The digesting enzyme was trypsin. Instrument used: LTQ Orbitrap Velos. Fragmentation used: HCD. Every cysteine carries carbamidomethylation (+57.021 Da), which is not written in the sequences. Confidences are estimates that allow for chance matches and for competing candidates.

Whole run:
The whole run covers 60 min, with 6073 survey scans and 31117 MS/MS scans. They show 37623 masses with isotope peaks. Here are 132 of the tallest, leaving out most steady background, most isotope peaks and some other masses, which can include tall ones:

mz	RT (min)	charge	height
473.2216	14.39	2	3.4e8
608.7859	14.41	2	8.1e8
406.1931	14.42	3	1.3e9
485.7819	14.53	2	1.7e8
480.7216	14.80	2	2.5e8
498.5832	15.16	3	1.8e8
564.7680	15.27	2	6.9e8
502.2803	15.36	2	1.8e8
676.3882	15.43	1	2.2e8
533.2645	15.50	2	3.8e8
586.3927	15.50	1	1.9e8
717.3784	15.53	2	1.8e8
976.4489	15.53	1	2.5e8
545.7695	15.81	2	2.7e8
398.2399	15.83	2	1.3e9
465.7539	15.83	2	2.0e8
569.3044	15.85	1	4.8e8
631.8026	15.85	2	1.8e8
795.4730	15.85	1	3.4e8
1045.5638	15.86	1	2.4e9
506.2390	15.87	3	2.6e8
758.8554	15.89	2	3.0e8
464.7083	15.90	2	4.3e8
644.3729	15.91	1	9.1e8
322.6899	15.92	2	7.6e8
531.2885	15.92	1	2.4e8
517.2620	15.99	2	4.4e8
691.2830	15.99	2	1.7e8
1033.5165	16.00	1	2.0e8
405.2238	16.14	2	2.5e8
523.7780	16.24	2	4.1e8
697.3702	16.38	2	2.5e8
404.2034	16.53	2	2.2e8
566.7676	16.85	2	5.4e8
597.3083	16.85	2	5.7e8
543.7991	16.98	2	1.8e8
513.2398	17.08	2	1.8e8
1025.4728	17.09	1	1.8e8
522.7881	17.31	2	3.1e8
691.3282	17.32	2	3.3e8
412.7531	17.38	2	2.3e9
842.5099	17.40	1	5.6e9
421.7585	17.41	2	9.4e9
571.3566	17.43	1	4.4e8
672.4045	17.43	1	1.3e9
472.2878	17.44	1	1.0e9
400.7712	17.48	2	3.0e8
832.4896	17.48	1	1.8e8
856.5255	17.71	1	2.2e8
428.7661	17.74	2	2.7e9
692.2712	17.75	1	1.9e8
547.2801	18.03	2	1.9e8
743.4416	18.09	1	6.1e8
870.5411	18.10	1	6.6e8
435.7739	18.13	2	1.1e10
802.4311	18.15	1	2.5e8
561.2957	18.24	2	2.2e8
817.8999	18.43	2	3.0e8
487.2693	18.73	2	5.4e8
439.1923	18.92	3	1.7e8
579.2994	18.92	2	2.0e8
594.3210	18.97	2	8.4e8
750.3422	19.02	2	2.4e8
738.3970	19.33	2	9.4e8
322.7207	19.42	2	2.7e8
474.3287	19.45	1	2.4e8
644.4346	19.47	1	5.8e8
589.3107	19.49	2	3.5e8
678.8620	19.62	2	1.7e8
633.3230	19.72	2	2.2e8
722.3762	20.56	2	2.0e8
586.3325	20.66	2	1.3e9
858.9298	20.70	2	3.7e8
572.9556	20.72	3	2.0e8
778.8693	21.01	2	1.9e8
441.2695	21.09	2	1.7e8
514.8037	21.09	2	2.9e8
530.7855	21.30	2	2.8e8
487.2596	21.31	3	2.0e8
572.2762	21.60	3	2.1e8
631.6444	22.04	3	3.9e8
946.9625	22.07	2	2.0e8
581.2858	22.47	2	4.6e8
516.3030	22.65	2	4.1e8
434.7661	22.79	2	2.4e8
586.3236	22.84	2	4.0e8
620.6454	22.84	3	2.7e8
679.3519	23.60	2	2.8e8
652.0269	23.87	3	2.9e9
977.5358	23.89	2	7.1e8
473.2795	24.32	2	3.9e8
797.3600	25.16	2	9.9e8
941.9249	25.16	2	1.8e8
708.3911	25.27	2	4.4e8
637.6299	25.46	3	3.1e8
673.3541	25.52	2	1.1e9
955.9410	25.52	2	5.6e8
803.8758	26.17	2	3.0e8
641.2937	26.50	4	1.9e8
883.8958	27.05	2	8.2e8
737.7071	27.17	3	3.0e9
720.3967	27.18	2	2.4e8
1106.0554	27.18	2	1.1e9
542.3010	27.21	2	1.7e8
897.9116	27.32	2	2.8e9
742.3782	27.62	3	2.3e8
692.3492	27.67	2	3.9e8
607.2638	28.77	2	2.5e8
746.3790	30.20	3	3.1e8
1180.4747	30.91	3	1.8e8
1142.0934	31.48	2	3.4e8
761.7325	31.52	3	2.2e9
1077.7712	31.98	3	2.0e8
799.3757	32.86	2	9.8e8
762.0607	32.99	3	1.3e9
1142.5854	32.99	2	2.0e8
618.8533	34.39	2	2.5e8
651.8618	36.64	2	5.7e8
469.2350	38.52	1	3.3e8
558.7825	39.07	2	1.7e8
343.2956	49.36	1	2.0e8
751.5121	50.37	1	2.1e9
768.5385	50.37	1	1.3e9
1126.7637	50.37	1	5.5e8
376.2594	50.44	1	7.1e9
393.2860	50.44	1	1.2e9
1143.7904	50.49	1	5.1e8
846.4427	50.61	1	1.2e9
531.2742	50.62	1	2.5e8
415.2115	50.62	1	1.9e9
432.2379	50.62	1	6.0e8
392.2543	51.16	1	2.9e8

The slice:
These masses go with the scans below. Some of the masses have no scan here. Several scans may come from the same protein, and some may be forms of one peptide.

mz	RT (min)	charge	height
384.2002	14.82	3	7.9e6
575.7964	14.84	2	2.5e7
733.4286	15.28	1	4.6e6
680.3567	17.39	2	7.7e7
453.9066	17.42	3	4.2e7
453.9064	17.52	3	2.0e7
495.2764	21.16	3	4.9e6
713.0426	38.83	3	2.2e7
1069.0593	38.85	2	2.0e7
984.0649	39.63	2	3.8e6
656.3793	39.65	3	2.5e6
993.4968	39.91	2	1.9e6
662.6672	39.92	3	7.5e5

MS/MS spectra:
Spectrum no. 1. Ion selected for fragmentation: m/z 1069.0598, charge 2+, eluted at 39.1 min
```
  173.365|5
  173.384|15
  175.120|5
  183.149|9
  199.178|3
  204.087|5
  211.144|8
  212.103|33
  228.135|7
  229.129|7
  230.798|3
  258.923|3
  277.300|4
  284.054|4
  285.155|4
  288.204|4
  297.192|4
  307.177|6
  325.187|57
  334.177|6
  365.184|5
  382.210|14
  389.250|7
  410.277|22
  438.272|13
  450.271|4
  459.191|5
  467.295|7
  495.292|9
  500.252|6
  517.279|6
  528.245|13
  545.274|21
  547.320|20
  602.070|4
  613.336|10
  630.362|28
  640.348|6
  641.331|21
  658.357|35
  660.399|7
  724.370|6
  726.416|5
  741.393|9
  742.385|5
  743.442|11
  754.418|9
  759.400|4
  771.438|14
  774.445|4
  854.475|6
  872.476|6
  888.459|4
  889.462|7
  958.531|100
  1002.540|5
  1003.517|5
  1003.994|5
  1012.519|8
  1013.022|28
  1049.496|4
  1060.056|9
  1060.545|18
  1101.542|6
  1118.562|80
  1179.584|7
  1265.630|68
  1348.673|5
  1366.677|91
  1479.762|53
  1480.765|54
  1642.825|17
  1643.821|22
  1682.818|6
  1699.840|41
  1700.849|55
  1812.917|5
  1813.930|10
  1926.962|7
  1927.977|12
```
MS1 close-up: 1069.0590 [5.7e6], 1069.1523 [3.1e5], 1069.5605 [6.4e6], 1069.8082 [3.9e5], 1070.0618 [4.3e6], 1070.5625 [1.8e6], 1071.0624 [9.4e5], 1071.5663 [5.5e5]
Peak identities:
- y1, 175.120
- a2, 183.149
- b2, 211.144
- internal PN, 212.103
- internal NL, 228.135
- internal NLG, 285.155
- y2, 288.204
- a3, 297.192
- b3-H2O, 307.177
- b3, 325.187
- internal LGY, 334.177
- internal PNLG, 382.210
- y3, 389.250
- a4, 410.277
- b4, 438.272
- a5, 467.295
- b5, 495.292
- internal PNLGY, 545.274
- y5, 547.320
- a6, 630.362
- b6-H2O, 640.348
- b6-NH3, 641.331
- b6, 658.357
- y6, 660.399
- a7, 743.442
- b7-NH3, 754.418
- b7, 771.438
- y7, 774.445
- b8-H2O, 854.475
- y9, 958.531
- y18-H2O++, 1003.517
- y18-NH3++, 1003.994
- y18++, 1012.519
- precursor-H2O++, 1060.056
- precursor-NH3++, 1060.545
- y10-NH3, 1101.542
- y10, 1118.562
- b10, 1179.584
- y11, 1265.630
- y12-H2O, 1348.673
- y12, 1366.677
- y13, 1479.762
- y13 isotope, 1480.765
- y14, 1642.825
- y14 isotope, 1643.821
- y15-NH3, 1682.818
- y15, 1699.840
- y15 isotope, 1700.849
- y16, 1812.917
- y16 isotope, 1813.930
- y17, 1926.962
- y17 isotope, 1927.977
Call: LPNLGYLTFCPSNLGTTLR [near certain, 99%]

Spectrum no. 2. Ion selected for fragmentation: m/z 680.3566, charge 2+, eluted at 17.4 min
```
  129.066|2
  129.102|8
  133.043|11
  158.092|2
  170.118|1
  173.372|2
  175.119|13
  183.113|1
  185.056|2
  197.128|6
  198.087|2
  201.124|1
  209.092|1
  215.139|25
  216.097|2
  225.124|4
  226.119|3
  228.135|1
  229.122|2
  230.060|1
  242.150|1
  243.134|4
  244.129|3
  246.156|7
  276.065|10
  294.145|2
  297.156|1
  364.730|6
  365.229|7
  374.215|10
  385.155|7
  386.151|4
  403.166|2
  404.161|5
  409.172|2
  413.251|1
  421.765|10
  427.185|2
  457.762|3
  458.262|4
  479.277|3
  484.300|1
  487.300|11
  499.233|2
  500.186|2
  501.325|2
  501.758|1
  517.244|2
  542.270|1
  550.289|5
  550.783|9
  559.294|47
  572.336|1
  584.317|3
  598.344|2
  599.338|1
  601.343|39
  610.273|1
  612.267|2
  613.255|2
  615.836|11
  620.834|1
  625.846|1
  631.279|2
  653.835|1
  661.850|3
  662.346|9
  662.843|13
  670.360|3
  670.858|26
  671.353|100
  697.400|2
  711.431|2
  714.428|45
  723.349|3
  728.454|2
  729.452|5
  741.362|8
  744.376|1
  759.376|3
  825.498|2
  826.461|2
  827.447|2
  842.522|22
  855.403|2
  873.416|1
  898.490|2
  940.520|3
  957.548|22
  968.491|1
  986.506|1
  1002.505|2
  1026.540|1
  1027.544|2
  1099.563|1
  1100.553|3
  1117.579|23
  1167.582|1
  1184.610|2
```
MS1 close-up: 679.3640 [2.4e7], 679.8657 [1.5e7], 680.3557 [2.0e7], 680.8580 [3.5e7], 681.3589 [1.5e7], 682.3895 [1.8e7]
Peak identities:
- imm(C(cam)), 133.043
- y1-NH3, 158.092
- y1, 175.119
- a2, 215.139
- b2-H2O, 225.124
- internal LN, 228.135
- internal LQ, 242.150
- b2, 243.134
- internal DK, 244.129
- y2, 246.156
- internal CD, 276.065
- y3, 374.215
- b3-H2O, 385.155
- b3, 403.166
- internal CDK, 404.161
- y7-NH3++, 413.251
- y7++, 421.765
- y8++, 479.277
- y4, 487.300
- b4-H2O, 500.186
- internal ICDK, 517.244
- y9-H2O++, 550.289
- y9-NH3++, 550.783
- y9++, 559.294
- y5-NH3, 584.317
- y5, 601.343
- y10++, 615.836
- precursor-H2O++, 671.353
- y6-NH3, 697.400
- y6, 714.428
- b6-H2O, 741.362
- b6, 759.376
- y7-NH3, 825.498
- y7, 842.522
- b7-H2O, 855.403
- b7, 873.416
- y8-NH3, 940.520
- y8, 957.548
- b8-H2O, 968.491
- b8, 986.506
- y9-H2O, 1099.563
- y9-NH3, 1100.553
- y9, 1117.579
- b10-H2O, 1167.582
Call: EICDKLNLQAR [near certain, 99%]

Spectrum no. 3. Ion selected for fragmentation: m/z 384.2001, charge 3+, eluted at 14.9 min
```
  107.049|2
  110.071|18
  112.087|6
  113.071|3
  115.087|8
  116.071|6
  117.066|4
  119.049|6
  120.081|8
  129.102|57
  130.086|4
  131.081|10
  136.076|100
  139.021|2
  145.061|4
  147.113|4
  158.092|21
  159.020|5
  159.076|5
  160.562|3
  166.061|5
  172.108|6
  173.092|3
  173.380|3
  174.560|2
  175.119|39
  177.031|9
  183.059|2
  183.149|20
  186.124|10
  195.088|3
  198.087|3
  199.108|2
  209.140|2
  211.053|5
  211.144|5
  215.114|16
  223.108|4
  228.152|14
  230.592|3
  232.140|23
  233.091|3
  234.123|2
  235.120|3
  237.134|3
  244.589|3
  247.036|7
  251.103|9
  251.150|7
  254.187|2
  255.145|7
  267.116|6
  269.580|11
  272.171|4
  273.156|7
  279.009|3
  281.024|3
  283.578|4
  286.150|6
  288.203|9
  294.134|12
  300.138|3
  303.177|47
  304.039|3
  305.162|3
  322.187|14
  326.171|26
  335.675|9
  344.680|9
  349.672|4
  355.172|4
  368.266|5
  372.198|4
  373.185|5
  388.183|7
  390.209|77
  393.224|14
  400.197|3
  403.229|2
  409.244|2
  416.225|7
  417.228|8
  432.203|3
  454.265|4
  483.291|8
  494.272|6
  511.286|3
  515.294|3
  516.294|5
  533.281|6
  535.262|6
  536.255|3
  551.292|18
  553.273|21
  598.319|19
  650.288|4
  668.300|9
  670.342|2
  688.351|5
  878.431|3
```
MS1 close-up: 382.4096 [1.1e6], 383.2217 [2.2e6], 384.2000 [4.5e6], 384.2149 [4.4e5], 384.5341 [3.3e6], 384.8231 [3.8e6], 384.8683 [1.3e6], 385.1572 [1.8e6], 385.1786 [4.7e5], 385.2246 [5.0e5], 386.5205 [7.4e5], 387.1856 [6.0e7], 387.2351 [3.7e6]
Peak identities:
- imm(R-NH3), 112.087
- imm(F), 120.081
- y1-NH3, 158.092
- y1, 175.119
- y2-NH3, 286.150
- y2, 303.177
- b3-H2O, 372.198
- y3-NH3, 373.185
- b3, 390.209
Call: IFEVNASSQR [very likely, 85%]

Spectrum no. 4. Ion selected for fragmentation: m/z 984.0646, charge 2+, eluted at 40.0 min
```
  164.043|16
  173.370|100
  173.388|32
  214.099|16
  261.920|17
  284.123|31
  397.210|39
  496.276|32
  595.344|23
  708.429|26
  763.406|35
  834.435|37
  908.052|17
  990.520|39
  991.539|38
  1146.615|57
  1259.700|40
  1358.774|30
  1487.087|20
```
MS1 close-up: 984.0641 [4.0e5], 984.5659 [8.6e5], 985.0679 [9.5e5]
Peak identities:
- b5, 496.276
- b6, 595.344
- b7, 708.429
- y9, 1146.615
- y10, 1259.700
Call: DLLGPVILDYHKITELK [very likely, 90%]

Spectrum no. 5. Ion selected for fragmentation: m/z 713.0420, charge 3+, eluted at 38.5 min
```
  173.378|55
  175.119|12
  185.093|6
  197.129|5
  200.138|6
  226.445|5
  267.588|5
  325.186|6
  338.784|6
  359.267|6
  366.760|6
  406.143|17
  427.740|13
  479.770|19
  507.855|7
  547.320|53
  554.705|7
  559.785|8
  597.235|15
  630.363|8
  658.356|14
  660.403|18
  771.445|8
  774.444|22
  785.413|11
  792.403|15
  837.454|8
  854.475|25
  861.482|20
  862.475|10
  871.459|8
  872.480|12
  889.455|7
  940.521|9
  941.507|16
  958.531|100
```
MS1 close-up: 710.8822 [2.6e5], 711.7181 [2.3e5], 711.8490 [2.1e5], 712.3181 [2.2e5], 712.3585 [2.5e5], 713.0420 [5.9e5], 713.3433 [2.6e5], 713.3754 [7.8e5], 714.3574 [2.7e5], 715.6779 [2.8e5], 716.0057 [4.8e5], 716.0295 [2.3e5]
Same neutral mass as scan 1, at another charge. Shared peaks include that scan's b3, b6, b7, y1, y5, y6, y7 and y9.
Peak identities:
- y1, 175.119
- internal PS, 185.093
- b3, 325.186
- y9++, 479.770
- y5, 547.320
- y10++, 559.785
- a6, 630.363
- b6, 658.356
- y6, 660.403
- b7, 771.445
- y7, 774.444
- b8-H2O, 854.475
- y8, 861.482
- b8, 872.480
- y9-H2O, 940.521
- y9-NH3, 941.507
- y9, 958.531
Call: LPNLGYLTFCPSNLGTTLR [near certain, 99%]

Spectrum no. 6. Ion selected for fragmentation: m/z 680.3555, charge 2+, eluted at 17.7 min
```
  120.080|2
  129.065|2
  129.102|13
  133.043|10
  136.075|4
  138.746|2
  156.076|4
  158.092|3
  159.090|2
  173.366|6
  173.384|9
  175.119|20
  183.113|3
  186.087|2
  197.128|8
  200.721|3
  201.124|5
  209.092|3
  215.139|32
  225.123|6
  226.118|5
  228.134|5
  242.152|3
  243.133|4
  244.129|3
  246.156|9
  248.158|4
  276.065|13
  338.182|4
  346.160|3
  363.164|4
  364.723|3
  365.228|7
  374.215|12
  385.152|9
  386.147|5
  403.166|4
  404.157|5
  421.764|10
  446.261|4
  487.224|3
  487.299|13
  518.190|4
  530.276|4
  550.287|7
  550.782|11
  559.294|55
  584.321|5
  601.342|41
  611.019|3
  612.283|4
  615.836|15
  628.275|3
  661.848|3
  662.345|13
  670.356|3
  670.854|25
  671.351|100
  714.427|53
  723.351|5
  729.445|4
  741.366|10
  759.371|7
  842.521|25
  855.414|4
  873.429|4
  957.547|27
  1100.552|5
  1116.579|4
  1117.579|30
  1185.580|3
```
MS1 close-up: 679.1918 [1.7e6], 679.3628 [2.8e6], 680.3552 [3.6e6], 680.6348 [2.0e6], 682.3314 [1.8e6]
The same precursor as scan 2 and at about the same time. The peaks in common include scan 2's y5, y6, y7, y7++, y8, y9, y9++ and y10++.
Peak identities:
- imm(C(cam)), 133.043
- y1-NH3, 158.092
- y1, 175.119
- a2, 215.139
- b2-H2O, 225.123
- internal LN, 228.134
- internal LQ, 242.152
- b2, 243.133
- internal DK, 244.129
- y2, 246.156
- internal CD, 276.065
- y3, 374.215
- b3-H2O, 385.152
- b3, 403.166
- internal CDK, 404.157
- y7++, 421.764
- y4, 487.299
- b4, 518.190
- y9-H2O++, 550.287
- y9-NH3++, 550.782
- y9++, 559.294
- y5-NH3, 584.321
- y5, 601.342
- y10++, 615.836
- b5-H2O, 628.275
- precursor-H2O++, 671.351
- y6, 714.427
- b6-H2O, 741.366
- b6, 759.371
- y7, 842.521
- y8, 957.547
- y9-NH3, 1100.552
- y9, 1117.579
Call: EICDKLNLQAR [near certain, 99%]

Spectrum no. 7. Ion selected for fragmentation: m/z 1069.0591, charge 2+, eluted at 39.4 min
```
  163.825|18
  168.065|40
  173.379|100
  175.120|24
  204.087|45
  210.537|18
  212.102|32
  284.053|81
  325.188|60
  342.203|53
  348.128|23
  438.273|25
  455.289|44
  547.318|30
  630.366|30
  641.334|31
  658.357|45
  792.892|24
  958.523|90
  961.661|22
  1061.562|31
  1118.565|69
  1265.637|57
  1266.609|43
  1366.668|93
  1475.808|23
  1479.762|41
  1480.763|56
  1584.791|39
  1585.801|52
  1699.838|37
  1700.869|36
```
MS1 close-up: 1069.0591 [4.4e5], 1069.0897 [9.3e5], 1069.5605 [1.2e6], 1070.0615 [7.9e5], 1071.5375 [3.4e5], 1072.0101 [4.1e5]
The same neutral mass as scan 5, at another charge. Recurring here: that scan's b3, b6, y1, y5 and y9.
Peak identities:
- y1, 175.120
- internal PN, 212.102
- b3, 325.188
- b4, 438.273
- y5, 547.318
- a6, 630.366
- b6-NH3, 641.334
- b6, 658.357
- y9, 958.523
- y10, 1118.565
- y11, 1265.637
- y12, 1366.668
- y13, 1479.762
- y13 isotope, 1480.763
- y15, 1699.838
Call: LPNLGYLTFCPSNLGTTLR [near certain, 99%]

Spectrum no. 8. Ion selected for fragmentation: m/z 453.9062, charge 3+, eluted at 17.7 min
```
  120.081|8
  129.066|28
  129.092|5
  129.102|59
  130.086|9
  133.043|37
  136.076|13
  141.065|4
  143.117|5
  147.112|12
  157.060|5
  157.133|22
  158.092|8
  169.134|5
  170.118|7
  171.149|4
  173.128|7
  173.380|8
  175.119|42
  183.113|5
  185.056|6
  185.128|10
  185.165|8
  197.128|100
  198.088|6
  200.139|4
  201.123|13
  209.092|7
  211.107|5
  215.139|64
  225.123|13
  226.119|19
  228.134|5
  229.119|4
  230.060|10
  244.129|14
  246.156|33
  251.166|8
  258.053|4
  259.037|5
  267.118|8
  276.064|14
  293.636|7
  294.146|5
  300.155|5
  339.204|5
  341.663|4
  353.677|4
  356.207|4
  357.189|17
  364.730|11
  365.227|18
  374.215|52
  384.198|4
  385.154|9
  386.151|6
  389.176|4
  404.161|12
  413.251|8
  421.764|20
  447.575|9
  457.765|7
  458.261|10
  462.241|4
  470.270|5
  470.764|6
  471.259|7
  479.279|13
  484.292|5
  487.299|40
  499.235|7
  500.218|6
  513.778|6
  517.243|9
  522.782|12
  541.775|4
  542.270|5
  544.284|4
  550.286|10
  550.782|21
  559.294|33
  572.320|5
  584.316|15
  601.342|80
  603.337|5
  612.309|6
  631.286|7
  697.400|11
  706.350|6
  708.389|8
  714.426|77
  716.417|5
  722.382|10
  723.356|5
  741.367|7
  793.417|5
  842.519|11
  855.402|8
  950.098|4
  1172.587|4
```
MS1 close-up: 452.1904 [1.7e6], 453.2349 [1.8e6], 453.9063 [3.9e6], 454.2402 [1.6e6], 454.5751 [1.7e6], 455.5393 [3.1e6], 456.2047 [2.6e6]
The same neutral mass as scan 6, at another charge and at about the same time. Shared peaks include scan 6's y2, y3, y4, y5, y6, y7, y7++ and y9++.
Peak identities:
- imm(C(cam)), 133.043
- y1-NH3, 158.092
- y1, 175.119
- internal LN-CO, 200.139
- a2, 215.139
- b2-H2O, 225.123
- internal LN, 228.134
- internal DK, 244.129
- y2, 246.156
- internal CD, 276.064
- y3-H2O, 356.207
- y3-NH3, 357.189
- y3, 374.215
- b3-H2O, 385.154
- internal CDK, 404.161
- y7-NH3++, 413.251
- y7++, 421.764
- y4-NH3, 470.270
- y8-NH3++, 470.764
- internal DKLN, 471.259
- y8++, 479.279
- y4, 487.299
- internal ICDK, 517.243
- y9-H2O++, 550.286
- y9-NH3++, 550.782
- y9++, 559.294
- y5-NH3, 584.316
- y5, 601.342
- y6-NH3, 697.400
- y6, 714.426
- b6-H2O, 741.367
- y7, 842.519
- b7-H2O, 855.402
Call: EICDKLNLQAR [near certain, 99%]

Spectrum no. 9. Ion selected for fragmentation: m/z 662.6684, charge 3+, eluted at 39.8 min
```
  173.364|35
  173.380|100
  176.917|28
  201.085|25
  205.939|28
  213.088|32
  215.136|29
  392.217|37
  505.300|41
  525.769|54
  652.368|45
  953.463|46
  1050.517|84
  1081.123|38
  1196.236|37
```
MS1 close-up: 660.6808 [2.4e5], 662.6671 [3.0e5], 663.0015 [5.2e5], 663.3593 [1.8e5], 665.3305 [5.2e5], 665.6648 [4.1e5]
Peak identities:
- internal PD, 213.088
- y4, 392.217
- y5, 505.300
- y9++, 525.769
- y6, 652.368
- y8, 953.463
- y9, 1050.517
Call: TSTLESVAFPDWFIASSK [very likely, 90%]

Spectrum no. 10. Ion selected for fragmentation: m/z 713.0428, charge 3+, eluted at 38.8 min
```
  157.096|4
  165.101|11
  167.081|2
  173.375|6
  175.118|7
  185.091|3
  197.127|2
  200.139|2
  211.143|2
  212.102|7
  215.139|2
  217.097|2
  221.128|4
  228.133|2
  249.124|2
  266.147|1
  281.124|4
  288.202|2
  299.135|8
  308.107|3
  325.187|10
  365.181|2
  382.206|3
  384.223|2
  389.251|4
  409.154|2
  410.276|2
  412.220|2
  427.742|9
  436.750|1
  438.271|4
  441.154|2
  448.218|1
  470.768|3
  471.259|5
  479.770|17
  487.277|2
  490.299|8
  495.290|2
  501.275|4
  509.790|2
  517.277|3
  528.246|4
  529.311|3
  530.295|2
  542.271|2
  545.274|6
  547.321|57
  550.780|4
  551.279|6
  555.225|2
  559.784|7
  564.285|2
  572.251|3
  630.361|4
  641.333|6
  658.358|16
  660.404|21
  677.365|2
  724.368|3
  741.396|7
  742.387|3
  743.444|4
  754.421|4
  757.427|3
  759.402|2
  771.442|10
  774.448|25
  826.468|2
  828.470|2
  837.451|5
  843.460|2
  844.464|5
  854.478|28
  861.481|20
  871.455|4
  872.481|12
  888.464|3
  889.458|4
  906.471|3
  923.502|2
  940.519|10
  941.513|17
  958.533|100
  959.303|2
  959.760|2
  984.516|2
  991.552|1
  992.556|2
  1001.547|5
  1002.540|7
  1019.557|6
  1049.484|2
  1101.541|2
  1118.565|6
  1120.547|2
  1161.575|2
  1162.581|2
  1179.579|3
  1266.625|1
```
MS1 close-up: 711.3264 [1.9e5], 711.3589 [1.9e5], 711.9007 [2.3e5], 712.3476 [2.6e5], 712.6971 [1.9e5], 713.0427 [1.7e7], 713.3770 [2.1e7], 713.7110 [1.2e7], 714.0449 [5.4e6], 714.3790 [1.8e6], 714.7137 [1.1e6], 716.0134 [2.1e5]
Same neutral mass as scan 1, at another charge and at about the same time. The peaks in common include scan 1's y1, y2, y3, y5, y6, y7, y9 and y10.
Peak identities:
- internal PS-CO, 157.096
- internal PS-H2O, 167.081
- y1, 175.118
- internal PS, 185.091
- internal LT-H2O, 197.127
- internal NL-CO, 200.139
- b2, 211.143
- internal PN, 212.102
- internal LT, 215.139
- internal TF-CO, 221.128
- internal NL, 228.133
- internal TF, 249.124
- internal PSN-H2O, 281.124
- y2, 288.202
- internal PSN, 299.135
- internal FC, 308.107
- b3, 325.187
- internal PNLG, 382.206
- y3, 389.251
- internal TFC, 409.154
- a4, 410.276
- internal PSNL, 412.220
- b4, 438.271
- internal NLGY, 448.218
- y9-H2O++, 470.768
- y9-NH3++, 471.259
- y9++, 479.770
- y4, 490.299
- b5, 495.290
- y5-H2O, 529.311
- y5-NH3, 530.295
- internal PNLGY, 545.274
- y5, 547.321
- y10-H2O++, 550.780
- y10-NH3++, 551.279
- y10++, 559.784
- a6, 630.361
- b6-NH3, 641.333
- b6, 658.358
- y6, 660.404
- a7, 743.444
- b7-NH3, 754.421
- y7-NH3, 757.427
- b7, 771.442
- y7, 774.448
- y8-H2O, 843.460
- b8-H2O, 854.478
- y8, 861.481
- b8, 872.481
- y9-H2O, 940.519
- y9-NH3, 941.513
- y9, 958.533
- b9-H2O, 1001.547
- b9-NH3, 1002.540
- b9, 1019.557
- y10-NH3, 1101.541
- y10, 1118.565
- b10-H2O, 1161.575
- b10-H2O isotope, 1162.581
- b10, 1179.579
Call: LPNLGYLTFCPSNLGTTLR [near certain, 99%]

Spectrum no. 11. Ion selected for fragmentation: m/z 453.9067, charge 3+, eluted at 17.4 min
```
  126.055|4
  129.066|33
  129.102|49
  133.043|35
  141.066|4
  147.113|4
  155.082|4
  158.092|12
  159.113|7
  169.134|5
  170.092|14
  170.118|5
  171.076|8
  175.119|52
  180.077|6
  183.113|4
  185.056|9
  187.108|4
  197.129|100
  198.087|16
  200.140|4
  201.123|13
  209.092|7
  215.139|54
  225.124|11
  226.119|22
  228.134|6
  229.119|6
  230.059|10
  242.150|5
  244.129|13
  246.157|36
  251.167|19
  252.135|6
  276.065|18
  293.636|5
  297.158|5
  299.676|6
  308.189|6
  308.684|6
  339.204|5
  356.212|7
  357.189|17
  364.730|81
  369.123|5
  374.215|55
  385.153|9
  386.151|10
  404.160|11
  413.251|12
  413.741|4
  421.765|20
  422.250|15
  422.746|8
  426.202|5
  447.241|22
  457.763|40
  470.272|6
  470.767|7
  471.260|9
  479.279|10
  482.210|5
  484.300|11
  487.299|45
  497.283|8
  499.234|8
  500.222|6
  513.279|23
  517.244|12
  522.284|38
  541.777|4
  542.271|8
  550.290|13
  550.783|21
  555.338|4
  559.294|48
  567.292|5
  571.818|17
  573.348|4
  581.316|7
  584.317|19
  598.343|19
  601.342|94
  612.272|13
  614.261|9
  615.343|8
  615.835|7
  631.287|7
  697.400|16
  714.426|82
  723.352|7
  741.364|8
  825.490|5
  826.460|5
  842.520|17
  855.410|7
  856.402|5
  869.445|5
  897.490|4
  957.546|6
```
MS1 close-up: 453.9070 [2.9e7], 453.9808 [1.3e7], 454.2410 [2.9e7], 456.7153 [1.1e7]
The same neutral mass as scan 2, in a different charge state and at about the same time. Recurring here: scan 2's y5, y6, y7, y7++, y8, y8++, y9++ and y10++.
Peak identities:
- imm(C(cam)), 133.043
- y1-NH3, 158.092
- y1, 175.119
- internal LN-CO, 200.140
- a2, 215.139
- b2-H2O, 225.124
- internal LN, 228.134
- internal LQ, 242.150
- internal DK, 244.129
- y2, 246.157
- internal CD, 276.065
- y3-NH3, 357.189
- y3, 374.215
- b3-H2O, 385.153
- internal CDK, 404.160
- y7-NH3++, 413.251
- y7++, 421.765
- y4-NH3, 470.272
- y8-NH3++, 470.767
- internal DKLN, 471.260
- y8++, 479.279
- y4, 487.299
- internal ICDK, 517.244
- y9-H2O++, 550.290
- y9-NH3++, 550.783
- y9++, 559.294
- y5-NH3, 584.317
- y5, 601.342
- y10++, 615.835
- y6-NH3, 697.400
- y6, 714.426
- b6-H2O, 741.364
- y7-NH3, 825.490
- y7, 842.520
- b7-H2O, 855.410
- y8, 957.546
Call: EICDKLNLQAR [near certain, 99%]

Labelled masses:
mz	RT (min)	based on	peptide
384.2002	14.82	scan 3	IFEVNASSQR
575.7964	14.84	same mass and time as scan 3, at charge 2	IFEVNASSQR
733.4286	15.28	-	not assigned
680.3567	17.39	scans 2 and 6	EICDKLNLQAR
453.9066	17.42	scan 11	EICDKLNLQAR
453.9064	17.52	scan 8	EICDKLNLQAR
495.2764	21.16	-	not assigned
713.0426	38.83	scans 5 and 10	LPNLGYLTFCPSNLGTTLR
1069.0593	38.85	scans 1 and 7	LPNLGYLTFCPSNLGTTLR
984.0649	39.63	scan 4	DLLGPVILDYHKITELK
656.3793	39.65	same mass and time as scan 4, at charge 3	DLLGPVILDYHKITELK
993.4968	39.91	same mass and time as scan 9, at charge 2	TSTLESVAFPDWFIASSK
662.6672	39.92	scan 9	TSTLESVAFPDWFIASSK